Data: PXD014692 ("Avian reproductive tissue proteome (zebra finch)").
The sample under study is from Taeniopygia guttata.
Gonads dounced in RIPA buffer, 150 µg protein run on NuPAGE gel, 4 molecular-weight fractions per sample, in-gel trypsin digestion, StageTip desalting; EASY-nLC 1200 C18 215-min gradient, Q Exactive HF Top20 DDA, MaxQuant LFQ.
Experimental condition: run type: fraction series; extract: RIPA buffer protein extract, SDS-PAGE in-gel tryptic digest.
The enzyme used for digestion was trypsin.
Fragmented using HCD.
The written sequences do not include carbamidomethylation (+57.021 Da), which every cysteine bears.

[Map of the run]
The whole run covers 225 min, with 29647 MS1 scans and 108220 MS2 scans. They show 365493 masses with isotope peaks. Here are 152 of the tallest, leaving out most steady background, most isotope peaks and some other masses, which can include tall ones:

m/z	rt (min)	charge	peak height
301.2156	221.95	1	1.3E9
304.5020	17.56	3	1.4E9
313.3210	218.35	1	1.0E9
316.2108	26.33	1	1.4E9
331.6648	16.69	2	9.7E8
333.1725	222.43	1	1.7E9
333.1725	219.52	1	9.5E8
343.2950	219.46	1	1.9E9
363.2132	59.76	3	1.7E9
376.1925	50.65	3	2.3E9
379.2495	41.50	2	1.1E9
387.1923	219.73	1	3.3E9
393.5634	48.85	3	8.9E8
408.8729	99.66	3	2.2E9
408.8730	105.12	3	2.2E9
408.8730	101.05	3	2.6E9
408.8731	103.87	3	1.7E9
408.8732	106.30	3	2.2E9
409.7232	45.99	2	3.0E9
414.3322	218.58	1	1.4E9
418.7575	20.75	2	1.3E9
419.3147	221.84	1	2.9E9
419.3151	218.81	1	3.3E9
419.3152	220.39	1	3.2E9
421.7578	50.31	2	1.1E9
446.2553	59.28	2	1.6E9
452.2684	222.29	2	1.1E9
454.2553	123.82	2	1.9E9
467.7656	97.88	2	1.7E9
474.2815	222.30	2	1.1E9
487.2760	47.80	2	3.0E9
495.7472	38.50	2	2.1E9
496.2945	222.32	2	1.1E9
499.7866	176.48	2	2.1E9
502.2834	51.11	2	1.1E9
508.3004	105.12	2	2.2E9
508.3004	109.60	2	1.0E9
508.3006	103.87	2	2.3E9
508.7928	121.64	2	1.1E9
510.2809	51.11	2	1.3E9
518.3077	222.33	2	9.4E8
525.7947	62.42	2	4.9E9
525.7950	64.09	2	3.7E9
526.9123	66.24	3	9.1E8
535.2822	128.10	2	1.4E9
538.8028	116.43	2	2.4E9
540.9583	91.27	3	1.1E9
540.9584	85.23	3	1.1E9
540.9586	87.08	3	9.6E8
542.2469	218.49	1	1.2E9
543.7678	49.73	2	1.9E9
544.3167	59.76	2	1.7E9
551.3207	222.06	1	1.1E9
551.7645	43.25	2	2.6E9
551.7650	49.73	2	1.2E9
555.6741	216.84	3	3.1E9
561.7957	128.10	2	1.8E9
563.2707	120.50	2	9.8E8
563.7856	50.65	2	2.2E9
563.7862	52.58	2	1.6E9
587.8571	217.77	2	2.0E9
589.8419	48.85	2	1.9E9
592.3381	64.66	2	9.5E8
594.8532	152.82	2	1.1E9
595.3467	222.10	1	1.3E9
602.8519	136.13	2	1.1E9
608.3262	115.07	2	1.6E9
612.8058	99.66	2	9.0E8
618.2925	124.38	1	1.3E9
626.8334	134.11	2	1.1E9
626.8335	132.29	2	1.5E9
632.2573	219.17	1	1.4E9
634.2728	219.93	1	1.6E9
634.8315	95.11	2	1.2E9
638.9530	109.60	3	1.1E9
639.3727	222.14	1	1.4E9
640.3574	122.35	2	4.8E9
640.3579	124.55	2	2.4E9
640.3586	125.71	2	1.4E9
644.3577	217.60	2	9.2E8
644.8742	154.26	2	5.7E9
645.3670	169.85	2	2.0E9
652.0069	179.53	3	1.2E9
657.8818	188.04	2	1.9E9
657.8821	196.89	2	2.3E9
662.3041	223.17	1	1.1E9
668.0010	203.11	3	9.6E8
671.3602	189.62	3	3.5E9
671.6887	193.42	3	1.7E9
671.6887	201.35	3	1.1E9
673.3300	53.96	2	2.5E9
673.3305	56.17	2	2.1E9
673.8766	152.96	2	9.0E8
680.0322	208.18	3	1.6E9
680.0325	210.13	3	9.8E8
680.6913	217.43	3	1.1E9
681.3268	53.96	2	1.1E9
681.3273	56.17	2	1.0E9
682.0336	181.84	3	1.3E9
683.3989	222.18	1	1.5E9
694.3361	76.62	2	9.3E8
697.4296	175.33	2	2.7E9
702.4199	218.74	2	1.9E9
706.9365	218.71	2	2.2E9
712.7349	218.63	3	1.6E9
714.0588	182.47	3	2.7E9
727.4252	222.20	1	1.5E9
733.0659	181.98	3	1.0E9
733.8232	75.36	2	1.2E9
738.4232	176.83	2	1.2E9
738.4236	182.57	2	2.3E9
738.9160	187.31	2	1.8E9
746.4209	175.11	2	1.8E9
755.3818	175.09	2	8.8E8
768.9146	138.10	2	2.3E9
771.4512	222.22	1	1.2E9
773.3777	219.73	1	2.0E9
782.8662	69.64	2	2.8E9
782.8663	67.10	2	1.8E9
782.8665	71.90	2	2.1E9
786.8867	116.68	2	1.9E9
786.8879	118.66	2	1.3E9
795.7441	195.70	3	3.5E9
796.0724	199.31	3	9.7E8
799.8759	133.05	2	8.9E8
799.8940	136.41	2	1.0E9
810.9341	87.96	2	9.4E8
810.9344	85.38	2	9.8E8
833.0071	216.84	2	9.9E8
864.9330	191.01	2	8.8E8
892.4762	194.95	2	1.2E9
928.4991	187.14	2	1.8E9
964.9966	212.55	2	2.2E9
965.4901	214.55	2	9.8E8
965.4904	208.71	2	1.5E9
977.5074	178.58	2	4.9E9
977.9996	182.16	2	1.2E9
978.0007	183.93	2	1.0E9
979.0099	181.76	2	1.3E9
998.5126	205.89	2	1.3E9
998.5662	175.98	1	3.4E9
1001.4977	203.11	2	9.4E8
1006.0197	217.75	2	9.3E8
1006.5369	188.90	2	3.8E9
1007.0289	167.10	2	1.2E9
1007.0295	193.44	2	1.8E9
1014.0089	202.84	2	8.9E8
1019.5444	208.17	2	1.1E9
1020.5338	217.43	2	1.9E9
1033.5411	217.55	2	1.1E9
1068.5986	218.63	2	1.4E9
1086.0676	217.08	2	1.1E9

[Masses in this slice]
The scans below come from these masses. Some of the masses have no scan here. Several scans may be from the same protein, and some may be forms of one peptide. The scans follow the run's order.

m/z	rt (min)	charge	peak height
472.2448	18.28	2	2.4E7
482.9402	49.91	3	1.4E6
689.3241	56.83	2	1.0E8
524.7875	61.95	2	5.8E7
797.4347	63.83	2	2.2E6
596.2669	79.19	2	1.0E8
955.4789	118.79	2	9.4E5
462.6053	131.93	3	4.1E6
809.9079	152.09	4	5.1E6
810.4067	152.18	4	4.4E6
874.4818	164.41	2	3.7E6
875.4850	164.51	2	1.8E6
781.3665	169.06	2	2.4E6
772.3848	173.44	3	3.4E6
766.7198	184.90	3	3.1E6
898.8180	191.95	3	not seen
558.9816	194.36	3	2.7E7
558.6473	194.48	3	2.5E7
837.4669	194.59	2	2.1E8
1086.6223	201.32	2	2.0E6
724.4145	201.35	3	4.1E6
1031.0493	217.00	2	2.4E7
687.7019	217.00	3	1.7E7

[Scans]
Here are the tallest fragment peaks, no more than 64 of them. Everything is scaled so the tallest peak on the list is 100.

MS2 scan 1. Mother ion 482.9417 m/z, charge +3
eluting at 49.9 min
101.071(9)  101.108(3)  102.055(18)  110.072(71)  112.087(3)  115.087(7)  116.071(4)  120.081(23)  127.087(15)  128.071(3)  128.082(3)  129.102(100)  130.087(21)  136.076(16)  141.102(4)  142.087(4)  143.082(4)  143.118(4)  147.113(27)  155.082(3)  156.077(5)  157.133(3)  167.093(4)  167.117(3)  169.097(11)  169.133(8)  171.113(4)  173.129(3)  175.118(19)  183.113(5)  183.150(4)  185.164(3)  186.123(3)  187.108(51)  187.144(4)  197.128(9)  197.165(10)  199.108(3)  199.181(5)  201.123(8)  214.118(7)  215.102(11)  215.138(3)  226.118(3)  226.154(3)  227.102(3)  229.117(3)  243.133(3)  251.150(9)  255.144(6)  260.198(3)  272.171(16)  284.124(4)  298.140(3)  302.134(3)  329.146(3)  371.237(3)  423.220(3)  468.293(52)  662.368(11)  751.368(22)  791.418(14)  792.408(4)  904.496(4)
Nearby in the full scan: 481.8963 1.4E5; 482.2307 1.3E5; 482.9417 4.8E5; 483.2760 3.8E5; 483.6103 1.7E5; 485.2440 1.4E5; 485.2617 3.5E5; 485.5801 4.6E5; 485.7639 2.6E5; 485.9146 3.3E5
Possible peptides:
1. KIDSVLEGHPVPR 98%
Peak assignments: a1 (101.108) | E immonium (102.055) | H immonium (110.072) | R-NH3 immonium (112.087) | y1 (175.118) | y3(2+) (186.123) | y2-NH3 (255.144) | y2 (272.171) | int(DSV-H2O) (284.124) | int(DSV) (302.134) | y3 (371.237) | y4 (468.293) | y6 (662.368) | y7 (791.418) | y8 (904.496)

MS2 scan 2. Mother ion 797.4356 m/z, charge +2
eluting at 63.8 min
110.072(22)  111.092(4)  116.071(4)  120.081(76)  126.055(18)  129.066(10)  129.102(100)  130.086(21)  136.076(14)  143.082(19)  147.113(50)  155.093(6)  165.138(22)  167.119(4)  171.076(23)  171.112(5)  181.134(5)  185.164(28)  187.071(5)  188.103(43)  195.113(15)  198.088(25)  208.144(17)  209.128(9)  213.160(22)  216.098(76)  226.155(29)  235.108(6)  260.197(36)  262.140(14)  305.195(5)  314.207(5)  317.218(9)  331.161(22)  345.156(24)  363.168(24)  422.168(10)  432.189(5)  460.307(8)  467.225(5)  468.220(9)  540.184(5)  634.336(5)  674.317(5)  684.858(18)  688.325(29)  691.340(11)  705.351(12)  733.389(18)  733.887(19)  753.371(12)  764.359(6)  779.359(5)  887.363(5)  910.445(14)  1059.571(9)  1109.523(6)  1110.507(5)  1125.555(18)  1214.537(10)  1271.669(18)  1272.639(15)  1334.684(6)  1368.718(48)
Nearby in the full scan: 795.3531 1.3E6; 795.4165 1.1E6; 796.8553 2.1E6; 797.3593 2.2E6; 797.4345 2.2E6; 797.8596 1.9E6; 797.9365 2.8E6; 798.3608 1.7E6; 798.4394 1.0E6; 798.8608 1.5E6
Possible peptides:
1. KPPPDAHYVETVLK 99%
Peak assignments: H immonium (110.072) | y1-H2O (129.102) | y1-NH3 (130.086) | Y immonium (136.076) | y1 (147.113) | b2-H2O (208.144) | b2-NH3 (209.128) | b2 (226.155) | y2 (260.197) | b3-H2O (305.195) | int(TVL) (314.207) | y4 (460.307) | y12(2+) (684.858) | y13(2+) (733.389) | y13(2+) 13C (733.887) | y9 (1059.571) | y11 (1271.669) | b12 (1334.684) | y12 (1368.718)

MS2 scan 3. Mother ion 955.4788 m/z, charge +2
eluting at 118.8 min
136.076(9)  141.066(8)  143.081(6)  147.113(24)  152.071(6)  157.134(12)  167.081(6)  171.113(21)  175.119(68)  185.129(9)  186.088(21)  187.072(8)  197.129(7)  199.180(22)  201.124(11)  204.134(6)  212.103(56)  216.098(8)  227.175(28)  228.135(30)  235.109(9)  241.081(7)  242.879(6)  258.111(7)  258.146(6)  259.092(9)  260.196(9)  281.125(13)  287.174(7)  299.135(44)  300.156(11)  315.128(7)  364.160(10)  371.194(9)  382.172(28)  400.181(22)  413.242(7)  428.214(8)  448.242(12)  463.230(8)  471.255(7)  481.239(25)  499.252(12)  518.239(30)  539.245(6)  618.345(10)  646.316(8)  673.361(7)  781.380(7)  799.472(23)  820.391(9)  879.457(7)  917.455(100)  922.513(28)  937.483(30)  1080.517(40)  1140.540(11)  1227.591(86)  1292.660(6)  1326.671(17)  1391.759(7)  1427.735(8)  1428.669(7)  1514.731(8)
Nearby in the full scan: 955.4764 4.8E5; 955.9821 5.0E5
Possible peptides:
1. AIPNSTVFYPSDAVATEK 99%
Peak assignments: Y immonium (136.076) | y1 (147.113) | a2 (157.134) | b2 (185.129) | y2-H2O (258.146) | int(PNS-H2O) (281.125) | int(PNS) (299.135) | int(PNST) (400.181) | y4 (448.242) | int(PNSTV) (499.252) | y6 (618.345) | int(PNSTVF) (646.316) | y8 (820.391) | y9 (917.455) | y10 (1080.517) | y11 (1227.591) | y12 (1326.671) | y14 (1514.731)

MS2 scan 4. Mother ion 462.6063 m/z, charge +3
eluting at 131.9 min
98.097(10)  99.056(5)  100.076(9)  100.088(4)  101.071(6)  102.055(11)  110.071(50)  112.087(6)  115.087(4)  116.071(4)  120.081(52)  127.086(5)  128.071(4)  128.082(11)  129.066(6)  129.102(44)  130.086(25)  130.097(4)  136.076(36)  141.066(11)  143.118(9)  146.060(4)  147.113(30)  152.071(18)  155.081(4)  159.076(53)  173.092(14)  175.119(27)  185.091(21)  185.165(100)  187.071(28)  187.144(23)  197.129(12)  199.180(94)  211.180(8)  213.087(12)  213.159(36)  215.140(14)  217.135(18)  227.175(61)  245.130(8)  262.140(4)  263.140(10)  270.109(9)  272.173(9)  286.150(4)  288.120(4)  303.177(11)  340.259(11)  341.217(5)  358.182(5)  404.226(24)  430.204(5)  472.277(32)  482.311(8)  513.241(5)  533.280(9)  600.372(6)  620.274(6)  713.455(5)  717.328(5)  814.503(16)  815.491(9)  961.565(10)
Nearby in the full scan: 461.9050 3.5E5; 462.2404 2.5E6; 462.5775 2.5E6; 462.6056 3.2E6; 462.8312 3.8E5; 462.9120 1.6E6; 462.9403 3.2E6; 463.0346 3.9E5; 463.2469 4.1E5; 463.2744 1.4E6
Possible peptides:
1. VIDPFTIKPLDK 99%
Peak assignments: F immonium (120.081) | y1-H2O (129.102) | y1-NH3 (130.086) | y1 (147.113) | a2 (185.165) | b2 (213.159) | y2 (262.140) | y4 (472.277) | y5 (600.372) | y6 (713.455) | y7 (814.503) | y8 (961.565)

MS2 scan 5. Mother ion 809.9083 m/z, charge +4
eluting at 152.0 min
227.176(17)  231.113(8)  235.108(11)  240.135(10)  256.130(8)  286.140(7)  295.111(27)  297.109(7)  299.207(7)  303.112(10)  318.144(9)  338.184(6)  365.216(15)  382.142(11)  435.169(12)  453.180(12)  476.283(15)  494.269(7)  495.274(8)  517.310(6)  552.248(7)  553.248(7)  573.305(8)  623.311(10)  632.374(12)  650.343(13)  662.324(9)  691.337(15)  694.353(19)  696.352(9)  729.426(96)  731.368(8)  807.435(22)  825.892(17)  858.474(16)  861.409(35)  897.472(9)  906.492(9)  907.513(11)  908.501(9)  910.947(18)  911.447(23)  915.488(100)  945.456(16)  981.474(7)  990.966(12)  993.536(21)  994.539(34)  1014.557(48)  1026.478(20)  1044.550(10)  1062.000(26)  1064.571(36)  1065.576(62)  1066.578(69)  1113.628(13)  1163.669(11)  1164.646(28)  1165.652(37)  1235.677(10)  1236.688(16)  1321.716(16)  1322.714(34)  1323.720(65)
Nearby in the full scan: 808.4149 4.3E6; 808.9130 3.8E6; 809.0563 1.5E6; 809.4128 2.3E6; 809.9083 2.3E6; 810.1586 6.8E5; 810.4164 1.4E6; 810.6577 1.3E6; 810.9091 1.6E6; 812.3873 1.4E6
Possible peptides:
1. IITVEDHYHEGGIGEAVCAAVVGEPGVTVTR selected as M+1 90%
Peak assignments: b2 (227.176) | int(VGE) (286.140) | int(CAA) (303.112) | y7(2+) (365.216) | y4 (476.283) | y6 (632.374) | y7 (729.426) | b15(2+) (825.892) | y8 (858.474) | b16(2+) (861.409) | y9-H2O (897.472) | b17(2+) (910.947) | b17(2+) 13C (911.447) | y9 (915.488) | b18(2+) (990.966) | y10 (1014.557) | b19(2+) (1026.478) | b20(2+) (1062.000) | y11 (1113.628)

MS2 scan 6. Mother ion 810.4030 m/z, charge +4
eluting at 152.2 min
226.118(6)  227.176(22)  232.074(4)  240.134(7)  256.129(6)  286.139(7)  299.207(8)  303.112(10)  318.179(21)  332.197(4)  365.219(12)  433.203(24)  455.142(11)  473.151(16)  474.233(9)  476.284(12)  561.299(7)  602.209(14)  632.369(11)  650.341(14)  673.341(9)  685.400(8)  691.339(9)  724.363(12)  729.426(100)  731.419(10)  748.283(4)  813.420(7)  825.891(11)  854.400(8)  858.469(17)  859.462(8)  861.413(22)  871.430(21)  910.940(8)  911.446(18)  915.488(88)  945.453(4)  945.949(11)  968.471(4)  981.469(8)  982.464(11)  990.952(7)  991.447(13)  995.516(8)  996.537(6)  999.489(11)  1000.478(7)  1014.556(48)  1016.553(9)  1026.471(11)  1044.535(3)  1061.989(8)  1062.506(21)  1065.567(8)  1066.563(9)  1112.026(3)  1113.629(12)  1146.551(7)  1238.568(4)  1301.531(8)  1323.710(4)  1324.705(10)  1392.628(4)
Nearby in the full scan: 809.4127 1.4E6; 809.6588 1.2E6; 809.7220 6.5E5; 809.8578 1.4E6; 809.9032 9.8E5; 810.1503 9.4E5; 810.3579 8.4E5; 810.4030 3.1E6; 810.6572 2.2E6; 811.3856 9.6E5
Possible peptides:
1. IITVEDHYHEGGIGEAVCAAVVGEPGVTVTR selected as M+3 90%
Peak assignments: b2 (227.176) | int(CA) (232.074) | int(VGE) (286.139) | int(CAA) (303.112) | y7(2+) (365.219) | y4 (476.284) | y6 (632.369) | y7 (729.426) | b15(2+) (825.891) | y8 (858.469) | b16(2+) (861.413) | b17(2+) (910.940) | b17(2+) 13C (911.446) | y9 (915.488) | b18(2+) (990.952) | b18(2+) 13C (991.447) | y10-H2O (996.537) | y10 (1014.556) | b19(2+) (1026.471) | b20(2+) (1061.989) | y11 (1113.629)

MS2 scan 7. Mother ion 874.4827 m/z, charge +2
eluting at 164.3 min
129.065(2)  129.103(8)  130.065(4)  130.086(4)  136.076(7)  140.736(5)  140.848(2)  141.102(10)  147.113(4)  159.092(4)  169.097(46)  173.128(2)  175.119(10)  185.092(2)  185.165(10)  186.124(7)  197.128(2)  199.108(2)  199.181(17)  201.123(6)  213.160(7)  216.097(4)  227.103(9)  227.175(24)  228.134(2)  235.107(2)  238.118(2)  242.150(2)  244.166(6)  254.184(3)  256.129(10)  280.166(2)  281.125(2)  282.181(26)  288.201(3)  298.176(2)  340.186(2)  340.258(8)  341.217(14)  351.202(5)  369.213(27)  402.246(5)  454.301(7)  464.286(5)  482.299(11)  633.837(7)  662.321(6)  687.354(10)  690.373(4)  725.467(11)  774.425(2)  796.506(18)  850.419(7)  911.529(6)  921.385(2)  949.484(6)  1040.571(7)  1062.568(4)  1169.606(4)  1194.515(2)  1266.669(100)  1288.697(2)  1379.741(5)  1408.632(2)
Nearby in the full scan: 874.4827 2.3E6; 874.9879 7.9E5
Possible peptides:
1. LSPALPEEDAPIINIR 99%
Peak assignments: int(PA-CO) (141.102) | int(PA) (169.097) | a2 (173.128) | y1 (175.119) | int(SP) (185.092) | int(PE-CO) (199.108) | int(II-CO) (199.181) | b2 (201.123) | int(PE) (227.103) | int(II) (227.175) | int(IN) (228.134) | int(SPA-H2O) (238.118) | int(SPA) (256.129) | b3-H2O (280.166) | int(PAL) (282.181) | y2 (288.201) | b3 (298.176) | int(LPE) (340.186) | a4 (341.217) | b4-H2O (351.202) | b4 (369.213) | y3 (402.246) | a5 (454.301) | b5-H2O (464.286) | b5 (482.299) | y11(2+) (633.837) | y12(2+) (690.373) | y6 (725.467) | y14(2+) (774.425) | y7 (796.506) | y8 (911.529) | y9 (1040.571) | y10 (1169.606) | y11 (1266.669) | y12 (1379.741)

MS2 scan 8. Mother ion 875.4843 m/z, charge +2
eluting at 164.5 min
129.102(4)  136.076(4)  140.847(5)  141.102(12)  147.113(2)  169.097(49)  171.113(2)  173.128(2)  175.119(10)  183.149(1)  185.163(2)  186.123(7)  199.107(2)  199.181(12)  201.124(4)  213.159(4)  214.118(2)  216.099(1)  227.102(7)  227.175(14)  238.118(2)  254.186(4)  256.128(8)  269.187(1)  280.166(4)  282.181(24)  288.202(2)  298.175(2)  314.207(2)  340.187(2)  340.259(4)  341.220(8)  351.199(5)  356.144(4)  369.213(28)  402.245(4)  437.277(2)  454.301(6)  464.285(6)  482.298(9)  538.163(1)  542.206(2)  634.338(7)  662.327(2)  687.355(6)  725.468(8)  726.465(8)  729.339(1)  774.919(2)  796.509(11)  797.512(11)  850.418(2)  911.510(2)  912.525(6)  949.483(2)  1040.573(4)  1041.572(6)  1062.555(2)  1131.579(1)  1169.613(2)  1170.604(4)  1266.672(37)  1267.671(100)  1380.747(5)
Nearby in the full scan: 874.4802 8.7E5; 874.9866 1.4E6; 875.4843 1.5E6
Possible peptides:
1. LSPALPEEDAPIINIR selected as M+2 99%
Peak assignments: a2 (173.128) | y1 (175.119) | b2 (201.124) | int(SPA-H2O) (238.118) | int(SPA) (256.128) | b3-H2O (280.166) | int(PAL) (282.181) | y2 (288.202) | b3 (298.175) | int(LPE) (340.187) | a4 (341.220) | b4-H2O (351.199) | int(PEE) (356.144) | b4 (369.213) | y3 (402.245) | a5 (454.301) | b5-H2O (464.285) | b5 (482.298) | int(PEEDA) (542.206) | y6 (725.468) | y6 13C (726.465) | y7 (796.509) | y7 13C (797.512) | y9 (1040.573) | y9 13C (1041.572) | y10 (1169.613) | y11 (1266.672) | y11 13C (1267.671)

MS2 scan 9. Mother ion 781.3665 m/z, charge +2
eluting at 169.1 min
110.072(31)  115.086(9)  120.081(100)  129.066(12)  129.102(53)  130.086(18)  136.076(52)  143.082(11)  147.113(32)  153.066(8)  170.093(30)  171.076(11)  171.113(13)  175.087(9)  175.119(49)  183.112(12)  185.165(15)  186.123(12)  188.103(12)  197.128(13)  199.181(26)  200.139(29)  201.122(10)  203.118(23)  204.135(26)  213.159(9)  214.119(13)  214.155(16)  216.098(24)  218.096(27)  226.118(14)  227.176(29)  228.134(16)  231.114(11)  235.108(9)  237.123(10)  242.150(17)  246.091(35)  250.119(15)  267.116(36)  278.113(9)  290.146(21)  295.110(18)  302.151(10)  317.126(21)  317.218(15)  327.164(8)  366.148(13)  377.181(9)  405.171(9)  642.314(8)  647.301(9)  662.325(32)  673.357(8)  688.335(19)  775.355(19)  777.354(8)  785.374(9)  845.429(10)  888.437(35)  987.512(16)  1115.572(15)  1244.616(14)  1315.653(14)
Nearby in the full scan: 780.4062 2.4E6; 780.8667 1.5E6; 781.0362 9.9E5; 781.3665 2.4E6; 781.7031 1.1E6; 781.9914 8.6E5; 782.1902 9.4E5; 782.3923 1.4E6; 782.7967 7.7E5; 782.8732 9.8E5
Possible peptides:
1. NMAEQVIQEIDDR selected as M+1 99%
Peak assignments: y1 (175.119) | a2 (218.096) | b2 (246.091) | y2 (290.146) | b3 (317.126) | y3 (405.171) | y5 (647.301) | y6 (775.355) | y7 (888.437) | y8 (987.512) | y9 (1115.572) | y10 (1244.616) | y11 (1315.653)

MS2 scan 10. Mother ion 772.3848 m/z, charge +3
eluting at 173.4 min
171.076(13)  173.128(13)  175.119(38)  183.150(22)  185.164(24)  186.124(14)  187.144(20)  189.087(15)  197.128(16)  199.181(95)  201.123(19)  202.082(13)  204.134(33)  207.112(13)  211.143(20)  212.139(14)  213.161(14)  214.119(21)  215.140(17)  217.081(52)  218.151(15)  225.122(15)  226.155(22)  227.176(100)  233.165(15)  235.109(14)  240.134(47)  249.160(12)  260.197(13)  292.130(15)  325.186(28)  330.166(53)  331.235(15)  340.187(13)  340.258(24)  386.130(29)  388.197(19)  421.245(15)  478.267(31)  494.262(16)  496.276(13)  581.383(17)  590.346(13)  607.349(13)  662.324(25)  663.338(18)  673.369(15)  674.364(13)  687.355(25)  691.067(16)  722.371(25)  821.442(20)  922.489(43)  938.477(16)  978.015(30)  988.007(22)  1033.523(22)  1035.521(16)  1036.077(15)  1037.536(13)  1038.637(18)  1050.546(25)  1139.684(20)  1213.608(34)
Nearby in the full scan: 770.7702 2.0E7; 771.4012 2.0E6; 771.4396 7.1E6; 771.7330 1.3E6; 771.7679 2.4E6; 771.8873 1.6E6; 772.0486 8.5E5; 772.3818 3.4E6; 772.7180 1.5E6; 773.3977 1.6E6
Possible peptides:
1. DSNSLAYYNM[Oxidation]TSGSLIHLALK selected as M+1 65%
Peak assignments: y2 (260.197) | y3 (331.235) | b4-H2O (386.130) | y5 (581.383) | y10 (1038.637) | y11 (1139.684)

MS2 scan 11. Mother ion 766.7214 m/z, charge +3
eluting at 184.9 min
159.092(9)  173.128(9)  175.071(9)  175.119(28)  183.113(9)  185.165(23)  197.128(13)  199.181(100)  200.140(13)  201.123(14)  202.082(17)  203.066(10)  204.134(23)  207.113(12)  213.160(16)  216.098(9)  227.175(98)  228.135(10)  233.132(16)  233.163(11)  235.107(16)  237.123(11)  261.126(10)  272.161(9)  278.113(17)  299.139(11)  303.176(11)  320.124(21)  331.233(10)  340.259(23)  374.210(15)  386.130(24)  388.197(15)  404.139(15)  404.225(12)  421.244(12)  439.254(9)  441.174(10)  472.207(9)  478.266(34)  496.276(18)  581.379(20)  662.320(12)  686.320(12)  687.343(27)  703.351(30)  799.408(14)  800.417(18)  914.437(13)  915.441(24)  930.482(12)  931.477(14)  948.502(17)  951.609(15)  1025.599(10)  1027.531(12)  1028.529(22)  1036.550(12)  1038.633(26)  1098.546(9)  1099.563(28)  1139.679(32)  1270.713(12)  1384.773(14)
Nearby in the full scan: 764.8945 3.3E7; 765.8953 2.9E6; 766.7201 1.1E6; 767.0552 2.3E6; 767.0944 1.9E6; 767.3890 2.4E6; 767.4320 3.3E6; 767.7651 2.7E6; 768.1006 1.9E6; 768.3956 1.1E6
Possible peptides:
1. DSNSLAYYNMTSGSLIHLALK 90%
Peak assignments: a2 (175.071) | b2 (203.066) | y3 (331.233) | b4-H2O (386.130) | b4 (404.139) | y5 (581.379) | y9 (951.609) | y10 (1038.633) | y11 (1139.679) | y12 (1270.713) | y13 (1384.773)

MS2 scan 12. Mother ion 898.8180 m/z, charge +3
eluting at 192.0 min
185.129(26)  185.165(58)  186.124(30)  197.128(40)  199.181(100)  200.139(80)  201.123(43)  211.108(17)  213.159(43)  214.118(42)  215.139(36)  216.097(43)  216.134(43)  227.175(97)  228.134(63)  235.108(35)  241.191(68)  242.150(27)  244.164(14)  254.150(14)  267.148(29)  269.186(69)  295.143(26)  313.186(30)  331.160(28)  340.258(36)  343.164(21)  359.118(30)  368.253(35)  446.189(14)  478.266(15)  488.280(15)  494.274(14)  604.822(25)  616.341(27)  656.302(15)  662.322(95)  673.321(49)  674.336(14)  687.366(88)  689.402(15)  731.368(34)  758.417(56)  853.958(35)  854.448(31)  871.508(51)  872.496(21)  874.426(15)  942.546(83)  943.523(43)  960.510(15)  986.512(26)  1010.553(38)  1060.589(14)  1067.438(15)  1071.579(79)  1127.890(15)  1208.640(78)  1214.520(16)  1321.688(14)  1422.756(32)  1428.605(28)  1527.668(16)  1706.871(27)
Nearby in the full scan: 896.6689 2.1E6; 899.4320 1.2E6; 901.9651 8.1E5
Possible peptides:
1. SKDDQVTVIGAGVTLHEALAAAEQLR selected as M+2 99%
Peak assignments: int(AAA) (214.118) | b2 (216.134) | int(AGV) (228.134) | int(IGA) (242.150) | b3 (331.160) | int(DQV) (343.164) | int(DDQ) (359.118) | b4 (446.189) | y11(2+) (604.822) | y5 (616.341) | b6 (673.321) | y6 (687.366) | y7 (758.417) | y17(2+) (853.958) | y8 (871.508) | y9 (942.546) | b9 (986.512) | y20(2+) (1010.553) | y10 (1071.579) | y11 (1208.640) | y13 (1422.756)

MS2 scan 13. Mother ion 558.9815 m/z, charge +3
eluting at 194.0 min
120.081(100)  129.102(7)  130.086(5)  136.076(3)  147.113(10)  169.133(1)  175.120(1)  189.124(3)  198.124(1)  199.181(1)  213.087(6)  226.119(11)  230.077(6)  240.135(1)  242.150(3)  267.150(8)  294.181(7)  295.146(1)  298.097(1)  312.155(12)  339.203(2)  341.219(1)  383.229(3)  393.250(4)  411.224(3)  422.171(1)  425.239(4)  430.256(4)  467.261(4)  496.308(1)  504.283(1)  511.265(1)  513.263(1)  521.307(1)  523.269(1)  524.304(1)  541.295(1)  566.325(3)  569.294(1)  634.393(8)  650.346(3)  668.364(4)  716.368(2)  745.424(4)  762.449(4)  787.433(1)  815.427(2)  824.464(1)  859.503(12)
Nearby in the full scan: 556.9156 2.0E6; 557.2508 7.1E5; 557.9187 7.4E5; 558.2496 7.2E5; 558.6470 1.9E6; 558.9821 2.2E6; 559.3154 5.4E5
Possible peptides:
1. VPDVLSGFPQLQVFK selected as M+1 99%
Peak assignments: F immonium (120.081) | y1-H2O (129.102) | y1-NH3 (130.086) | y1 (147.113) | a2 (169.133) | int(PQ-CO) (198.124) | int(PD) (213.087) | int(PQ) (226.119) | int(QL) (242.150) | y2 (294.181) | b3 (312.155) | int(PQL) (339.203) | int(LQV) (341.219) | a4 (383.229) | y3 (393.250) | b4 (411.224) | int(PDVL) (425.239) | y7(2+) (430.256) | int(PQLQ) (467.261) | y4-NH3 (504.283) | y4 (521.307) | b5 (524.304) | int(PQLQV) (566.325) | int(PDVLSG) (569.294) | y5 (634.393) | b7-H2O (650.346) | b7 (668.364) | y6-NH3 (745.424) | y6 (762.449) | a8 (787.433) | b8 (815.427) | y7 (859.503)

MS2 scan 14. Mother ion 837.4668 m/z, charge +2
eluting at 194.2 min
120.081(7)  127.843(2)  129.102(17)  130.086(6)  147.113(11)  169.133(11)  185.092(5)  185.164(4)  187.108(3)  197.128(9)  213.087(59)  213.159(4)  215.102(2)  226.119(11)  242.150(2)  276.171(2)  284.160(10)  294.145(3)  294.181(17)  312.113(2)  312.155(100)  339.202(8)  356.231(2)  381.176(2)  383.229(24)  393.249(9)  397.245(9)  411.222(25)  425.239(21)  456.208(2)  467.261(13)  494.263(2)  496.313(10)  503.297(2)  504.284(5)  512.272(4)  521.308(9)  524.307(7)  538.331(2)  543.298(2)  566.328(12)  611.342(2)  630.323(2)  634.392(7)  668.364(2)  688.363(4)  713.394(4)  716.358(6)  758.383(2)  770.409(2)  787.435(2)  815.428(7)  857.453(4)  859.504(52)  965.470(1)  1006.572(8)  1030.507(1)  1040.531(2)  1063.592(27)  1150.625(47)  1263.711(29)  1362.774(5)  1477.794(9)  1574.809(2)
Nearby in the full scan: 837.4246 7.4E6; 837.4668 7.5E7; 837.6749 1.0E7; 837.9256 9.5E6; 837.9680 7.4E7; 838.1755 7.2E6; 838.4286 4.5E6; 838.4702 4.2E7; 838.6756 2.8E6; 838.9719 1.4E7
Possible peptides:
1. VPDVLSGFPQLQVFK 99%
Peak assignments: F immonium (120.081) | y1-H2O (129.102) | y1-NH3 (130.086) | y1 (147.113) | a2 (169.133) | int(PD-CO) (185.092) | int(VL-CO) (185.164) | int(DV-CO) (187.108) | b2 (197.128) | int(PD) (213.087) | int(VL) (213.159) | int(DV) (215.102) | int(PQ) (226.119) | int(QL) (242.150) | y2-H2O (276.171) | a3 (284.160) | b3-H2O (294.145) | y2 (294.181) | b3 (312.155) | int(PQL) (339.202) | a4 (383.229) | y3 (393.249) | b4 (411.222) | int(PDVL) (425.239) | int(PQLQ) (467.261) | a5 (496.313) | y4-H2O (503.297) | y4-NH3 (504.284) | int(PDVLS) (512.272) | y4 (521.308) | b5 (524.307) | int(PQLQV) (566.328) | b6 (611.342) | y5 (634.392) | b7 (668.364) | int(PQLQVF) (713.394) | a8 (787.435) | b8 (815.428) | y7 (859.504) | y8 (1006.572) | b10 (1040.531) | y9 (1063.592) | y10 (1150.625) | y11 (1263.711) | y12 (1362.774) | y13 (1477.794)

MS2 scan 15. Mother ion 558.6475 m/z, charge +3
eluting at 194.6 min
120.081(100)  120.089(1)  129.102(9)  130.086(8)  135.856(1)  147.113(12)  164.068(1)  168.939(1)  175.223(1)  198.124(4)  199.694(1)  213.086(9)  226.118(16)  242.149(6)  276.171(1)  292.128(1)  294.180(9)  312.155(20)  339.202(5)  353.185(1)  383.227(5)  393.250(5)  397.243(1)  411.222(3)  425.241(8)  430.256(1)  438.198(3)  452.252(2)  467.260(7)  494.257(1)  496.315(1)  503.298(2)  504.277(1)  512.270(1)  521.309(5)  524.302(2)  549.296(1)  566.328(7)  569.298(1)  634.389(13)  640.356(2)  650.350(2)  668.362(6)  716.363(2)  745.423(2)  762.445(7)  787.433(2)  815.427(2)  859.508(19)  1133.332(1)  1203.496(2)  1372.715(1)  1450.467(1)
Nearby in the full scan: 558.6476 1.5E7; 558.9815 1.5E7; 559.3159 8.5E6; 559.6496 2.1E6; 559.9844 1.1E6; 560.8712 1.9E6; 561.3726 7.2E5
Same neutral mass as scan 14, in a different charge state and at about the same time. The peaks in common include that scan's b7, b8, y1, y2, y3, y4, y5 and y7.
Possible peptides:
1. VPDVLSGFPQLQVFK 99%
Peak assignments: F immonium (120.081) | y1-H2O (129.102) | y1-NH3 (130.086) | y1 (147.113) | int(PQ-CO) (198.124) | int(PD) (213.086) | int(PQ) (226.118) | int(QL) (242.149) | y2-H2O (276.171) | int(SGF) (292.128) | y2 (294.180) | b3 (312.155) | int(PQL) (339.202) | a4 (383.227) | y3 (393.250) | b4 (411.222) | int(PDVL) (425.241) | y7(2+) (430.256) | int(PQLQ) (467.260) | a5 (496.315) | y4-H2O (503.298) | y4-NH3 (504.277) | int(PDVLS) (512.270) | y4 (521.309) | b5 (524.302) | int(PQLQV) (566.328) | y5 (634.389) | b7-H2O (650.350) | b7 (668.362) | y6-NH3 (745.423) | y6 (762.445) | a8 (787.433) | b8 (815.427) | y7 (859.508)

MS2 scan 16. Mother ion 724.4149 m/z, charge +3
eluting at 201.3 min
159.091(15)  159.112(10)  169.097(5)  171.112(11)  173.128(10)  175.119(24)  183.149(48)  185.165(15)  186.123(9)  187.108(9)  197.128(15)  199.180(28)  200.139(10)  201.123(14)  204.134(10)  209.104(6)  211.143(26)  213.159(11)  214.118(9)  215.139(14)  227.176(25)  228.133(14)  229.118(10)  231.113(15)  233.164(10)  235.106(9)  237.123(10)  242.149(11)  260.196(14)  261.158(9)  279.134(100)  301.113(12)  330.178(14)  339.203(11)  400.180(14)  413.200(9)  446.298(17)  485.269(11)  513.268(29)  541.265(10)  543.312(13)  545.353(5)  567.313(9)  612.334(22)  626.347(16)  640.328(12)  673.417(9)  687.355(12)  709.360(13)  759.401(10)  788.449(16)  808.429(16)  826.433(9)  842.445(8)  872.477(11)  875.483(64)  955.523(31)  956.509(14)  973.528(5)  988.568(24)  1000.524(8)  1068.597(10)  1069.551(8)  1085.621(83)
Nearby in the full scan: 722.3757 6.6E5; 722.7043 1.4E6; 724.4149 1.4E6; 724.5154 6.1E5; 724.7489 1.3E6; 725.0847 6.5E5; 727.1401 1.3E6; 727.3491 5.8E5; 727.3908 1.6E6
Possible peptides:
1. LN[Deamidated]GQVLVFTLPLSDQVSVIK 75%
2. LNGQ[Deamidated]VLVFTLPLSDQVSVIK 20%
Peak assignments for the first candidate: a2 (201.123) | y4-NH3(2+) (215.139) | b2 (229.118) | y2 (260.196) | int(N[Deamidated]GQ) (301.113) | int(N[Deamidated]GQV) (400.180) | int(PLSD) (413.200) | y4 (446.298) | a5 (485.269) | b5 (513.268) | y10(2+) (543.312) | b6 (626.347) | int(PLSDQV) (640.328) | y6 (673.417) | y7 (788.449) | b8 (872.477) | y8 (875.483) | b9-H2O (955.523) | b9-NH3 (956.509) | b9 (973.528) | y9 (988.568) | b10-H2O (1068.597) | y10 (1085.621)

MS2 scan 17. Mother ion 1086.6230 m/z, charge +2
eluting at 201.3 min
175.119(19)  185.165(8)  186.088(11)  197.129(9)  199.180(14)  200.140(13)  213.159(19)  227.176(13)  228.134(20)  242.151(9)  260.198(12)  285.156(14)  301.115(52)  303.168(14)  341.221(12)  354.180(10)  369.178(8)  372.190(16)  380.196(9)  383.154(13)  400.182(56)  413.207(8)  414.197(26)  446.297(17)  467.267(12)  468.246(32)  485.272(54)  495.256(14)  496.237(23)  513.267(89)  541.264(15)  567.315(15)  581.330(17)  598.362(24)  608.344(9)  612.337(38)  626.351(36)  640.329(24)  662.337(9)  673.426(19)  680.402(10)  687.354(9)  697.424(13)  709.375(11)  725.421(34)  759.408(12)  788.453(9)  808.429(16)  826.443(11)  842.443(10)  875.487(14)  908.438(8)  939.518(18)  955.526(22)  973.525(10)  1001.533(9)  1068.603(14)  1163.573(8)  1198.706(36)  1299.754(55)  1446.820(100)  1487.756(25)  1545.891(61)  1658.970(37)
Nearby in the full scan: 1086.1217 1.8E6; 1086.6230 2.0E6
Possible peptides:
1. LNGQ[Deamidated]VLVFTLPLSDQVSVIK selected as M+1 70%
2. LN[Deamidated]GQVLVFTLPLSDQVSVIK selected as M+1 20%
Peak assignments for the first candidate: int(VL-CO) (185.165) | a2 (200.140) | int(VL) (213.159) | b2 (228.134) | y2 (260.198) | b3 (285.156) | int(NGQ[Deamidated]) (301.115) | int(NGQ[Deamidated]V) (400.182) | b4 (414.197) | y4 (446.297) | a5 (485.272) | b5-H2O (495.256) | b5-NH3 (496.237) | b5 (513.267) | int(PLSDQ) (541.264) | b6-H2O (608.344) | b6 (626.351) | int(PLSDQV) (640.329) | y6 (673.426) | a7 (697.424) | b7 (725.421) | y7 (788.453) | y8 (875.487) | b9-H2O (955.526) | b10-H2O (1068.603) | y11 (1198.706) | y12 (1299.754) | y13 (1446.820) | y14 (1545.891) | y15 (1658.970)

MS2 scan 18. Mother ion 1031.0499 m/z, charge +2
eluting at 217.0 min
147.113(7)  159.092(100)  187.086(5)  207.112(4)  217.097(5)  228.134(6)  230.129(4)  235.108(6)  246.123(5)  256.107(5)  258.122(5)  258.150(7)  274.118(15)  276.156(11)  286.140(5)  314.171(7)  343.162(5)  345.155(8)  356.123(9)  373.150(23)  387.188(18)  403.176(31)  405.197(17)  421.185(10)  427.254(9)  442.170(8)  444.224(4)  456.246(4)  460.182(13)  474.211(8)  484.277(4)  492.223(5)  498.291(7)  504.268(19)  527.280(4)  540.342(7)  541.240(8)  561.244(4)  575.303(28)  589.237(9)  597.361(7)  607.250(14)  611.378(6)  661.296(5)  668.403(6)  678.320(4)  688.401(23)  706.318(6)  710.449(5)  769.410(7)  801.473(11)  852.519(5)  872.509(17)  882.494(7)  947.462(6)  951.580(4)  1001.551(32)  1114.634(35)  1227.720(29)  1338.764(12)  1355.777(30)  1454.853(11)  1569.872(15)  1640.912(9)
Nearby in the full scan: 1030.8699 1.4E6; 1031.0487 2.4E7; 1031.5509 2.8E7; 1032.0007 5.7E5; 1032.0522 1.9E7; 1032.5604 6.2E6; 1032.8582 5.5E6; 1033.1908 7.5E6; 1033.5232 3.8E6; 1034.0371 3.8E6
Possible peptides:
1. FSWADVQLIEAILAVEEK 99%
Peak assignments: y1 (147.113) | W immonium (159.092) | a2 (207.112) | b2-H2O (217.097) | int(VQ) (228.134) | int(WA-CO) (230.129) | b2 (235.108) | int(SW-CO) (246.123) | int(SW-H2O) (256.107) | int(WA) (258.122) | int(SW) (274.118) | y2 (276.156) | int(ADV) (286.140) | int(IEA) (314.171) | int(DVQ) (343.162) | int(SWA) (345.155) | int(WAD) (373.150) | y3-H2O (387.188) | b3-H2O (403.176) | y3 (405.197) | b3 (421.185) | int(LIEA) (427.254) | int(DVQL) (456.246) | int(SWAD) (460.182) | b4-H2O (474.211) | int(QLIE) (484.277) | b4 (492.223) | y4 (504.268) | y5 (575.303) | b5-H2O (589.237) | b5 (607.250) | a6 (678.320) | b6 (706.318) | y7 (801.473) | y8 (872.509) | b8 (947.462) | y9 (1001.551) | y10 (1114.634) | y11 (1227.720) | y12-NH3 (1338.764) | y12 (1355.777) | y13 (1454.853) | y14 (1569.872) | y15 (1640.912)

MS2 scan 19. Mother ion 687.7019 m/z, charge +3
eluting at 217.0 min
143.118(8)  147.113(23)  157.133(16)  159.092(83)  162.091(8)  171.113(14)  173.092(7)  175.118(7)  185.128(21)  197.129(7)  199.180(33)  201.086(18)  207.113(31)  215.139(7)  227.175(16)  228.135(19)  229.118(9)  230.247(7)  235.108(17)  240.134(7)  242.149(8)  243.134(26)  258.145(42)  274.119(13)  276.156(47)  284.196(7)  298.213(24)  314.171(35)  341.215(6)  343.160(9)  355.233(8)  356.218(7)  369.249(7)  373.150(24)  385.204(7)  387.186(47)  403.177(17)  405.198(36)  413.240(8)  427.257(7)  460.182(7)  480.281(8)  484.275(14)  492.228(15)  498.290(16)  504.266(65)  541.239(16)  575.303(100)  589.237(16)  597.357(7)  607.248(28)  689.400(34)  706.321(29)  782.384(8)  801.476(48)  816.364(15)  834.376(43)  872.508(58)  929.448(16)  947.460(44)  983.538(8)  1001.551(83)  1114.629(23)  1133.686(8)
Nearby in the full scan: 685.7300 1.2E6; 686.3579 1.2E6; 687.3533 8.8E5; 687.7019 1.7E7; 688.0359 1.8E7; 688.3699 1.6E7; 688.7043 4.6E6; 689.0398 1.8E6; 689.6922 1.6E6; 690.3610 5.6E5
Same neutral mass as scan 18, at another charge and at about the same time. Recurring here: that scan's y2, y3, y4, y5, y7, y8, y9 and y10.
Possible peptides:
1. FSWADVQLIEAILAVEEK 99%
Peak assignments: int(AV-CO) (143.118) | y1 (147.113) | int(AI-CO) (157.133) | W immonium (159.092) | int(AV) (171.113) | int(EA-CO) (173.092) | int(AI) (185.128) | int(LI-CO) (199.180) | int(EA) (201.086) | a2 (207.113) | int(IE-CO) (215.139) | int(LI) (227.175) | int(VQ) (228.135) | int(VE) (229.118) | b2 (235.108) | int(QL) (242.149) | int(IE) (243.134) | y2-H2O (258.145) | int(SW) (274.119) | y2 (276.156) | int(LAV) (284.196) | int(AIL) (298.213) | int(IEA) (314.171) | int(VQL) (341.215) | int(DVQ) (343.160) | int(QLI) (355.233) | int(LIE) (356.218) | int(AILA) (369.249) | int(WAD) (373.150) | y3-H2O (387.186) | b3-H2O (403.177) | y3 (405.198) | int(LAVE) (413.240) | int(LIEA) (427.257) | int(SWAD) (460.182) | int(QLIE) (484.275) | b4 (492.228) | y4 (504.266) | y5 (575.303) | b5-H2O (589.237) | b5 (607.248) | b6 (706.321) | y7 (801.476) | b7-H2O (816.364) | b7 (834.376) | y8 (872.508) | b8-H2O (929.448) | b8 (947.460) | y9-H2O (983.538) | y9 (1001.551) | y10 (1114.629)

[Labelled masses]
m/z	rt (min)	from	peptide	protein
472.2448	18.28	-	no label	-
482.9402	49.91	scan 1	KIDSVLEGHPVPR	TKT
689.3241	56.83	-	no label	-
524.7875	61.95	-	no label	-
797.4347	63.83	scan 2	KPPPDAHYVETVLK	glutathione transferase (H0ZRL7)
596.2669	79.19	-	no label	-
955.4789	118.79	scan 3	AIPNSTVFYPSDAVATEK	TKT
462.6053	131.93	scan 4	VIDPFTIKPLDK	TKT
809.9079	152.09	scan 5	IITVEDHYHEGGIGEAVCAAVVGEPGVTVTR selected as M+1	TKT
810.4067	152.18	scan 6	IITVEDHYHEGGIGEAVCAAVVGEPGVTVTR selected as M+3	TKT
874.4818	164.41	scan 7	LSPALPEEDAPIINIR	TKT
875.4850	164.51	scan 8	LSPALPEEDAPIINIR selected as M+2	TKT
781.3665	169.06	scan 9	NMAEQVIQEIDDR selected as M+1	TKT
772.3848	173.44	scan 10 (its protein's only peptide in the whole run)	DSNSLAYYNM[Oxidation]TSGSLIHLALK selected as M+1 (uncertain)	SF3A1, if the peptide is right (rests on one peptide)
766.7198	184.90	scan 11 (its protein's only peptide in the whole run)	DSNSLAYYNMTSGSLIHLALK	SF3A1 (rests on one peptide)
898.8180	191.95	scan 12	SKDDQVTVIGAGVTLHEALAAAEQLR selected as M+2	TKT
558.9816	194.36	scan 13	VPDVLSGFPQLQVFK selected as M+1	glutathione transferase (H0ZRL7)
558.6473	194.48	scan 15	VPDVLSGFPQLQVFK	glutathione transferase (H0ZRL7)
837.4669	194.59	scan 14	VPDVLSGFPQLQVFK	glutathione transferase (H0ZRL7)
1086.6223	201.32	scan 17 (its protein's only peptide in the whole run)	LNGQ[Deamidated]VLVFTLPLSDQVSVIK selected as M+1 (uncertain)	SF3A1 (rests on one peptide)
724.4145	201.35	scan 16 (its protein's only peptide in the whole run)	LN[Deamidated]GQVLVFTLPLSDQVSVIK (site uncertain)	SF3A1 (rests on one peptide)
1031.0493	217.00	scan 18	FSWADVQLIEAILAVEEK	glutathione transferase (H0ZRL7)
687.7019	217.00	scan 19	FSWADVQLIEAILAVEEK	glutathione transferase (H0ZRL7)

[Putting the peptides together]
- Scans 1, 3, 4, 5, 6, 7, 8, 9 and 12: 7 peptides of Transketolase (TKT, H0Z8V2). These scans cover residues 195-207, 358-370, 377-392, 532-549, 591-616, 624-635 and 649-679 of its 720 residues.
- Scans 2, 13, 14, 15, 18 and 19: 3 peptides of glutathione transferase (LOC100218258, H0ZRL7). These scans cover residues 153-185 and 205-218 of its 222 residues.
- Scans 11, 16 and 17: 2 peptides of Splicing factor 3A subunit 1 (SF3A1, H0ZJW6). These scans cover residues 719-738 and 763-783 of its 790 residues. Scan 10 may belong here too.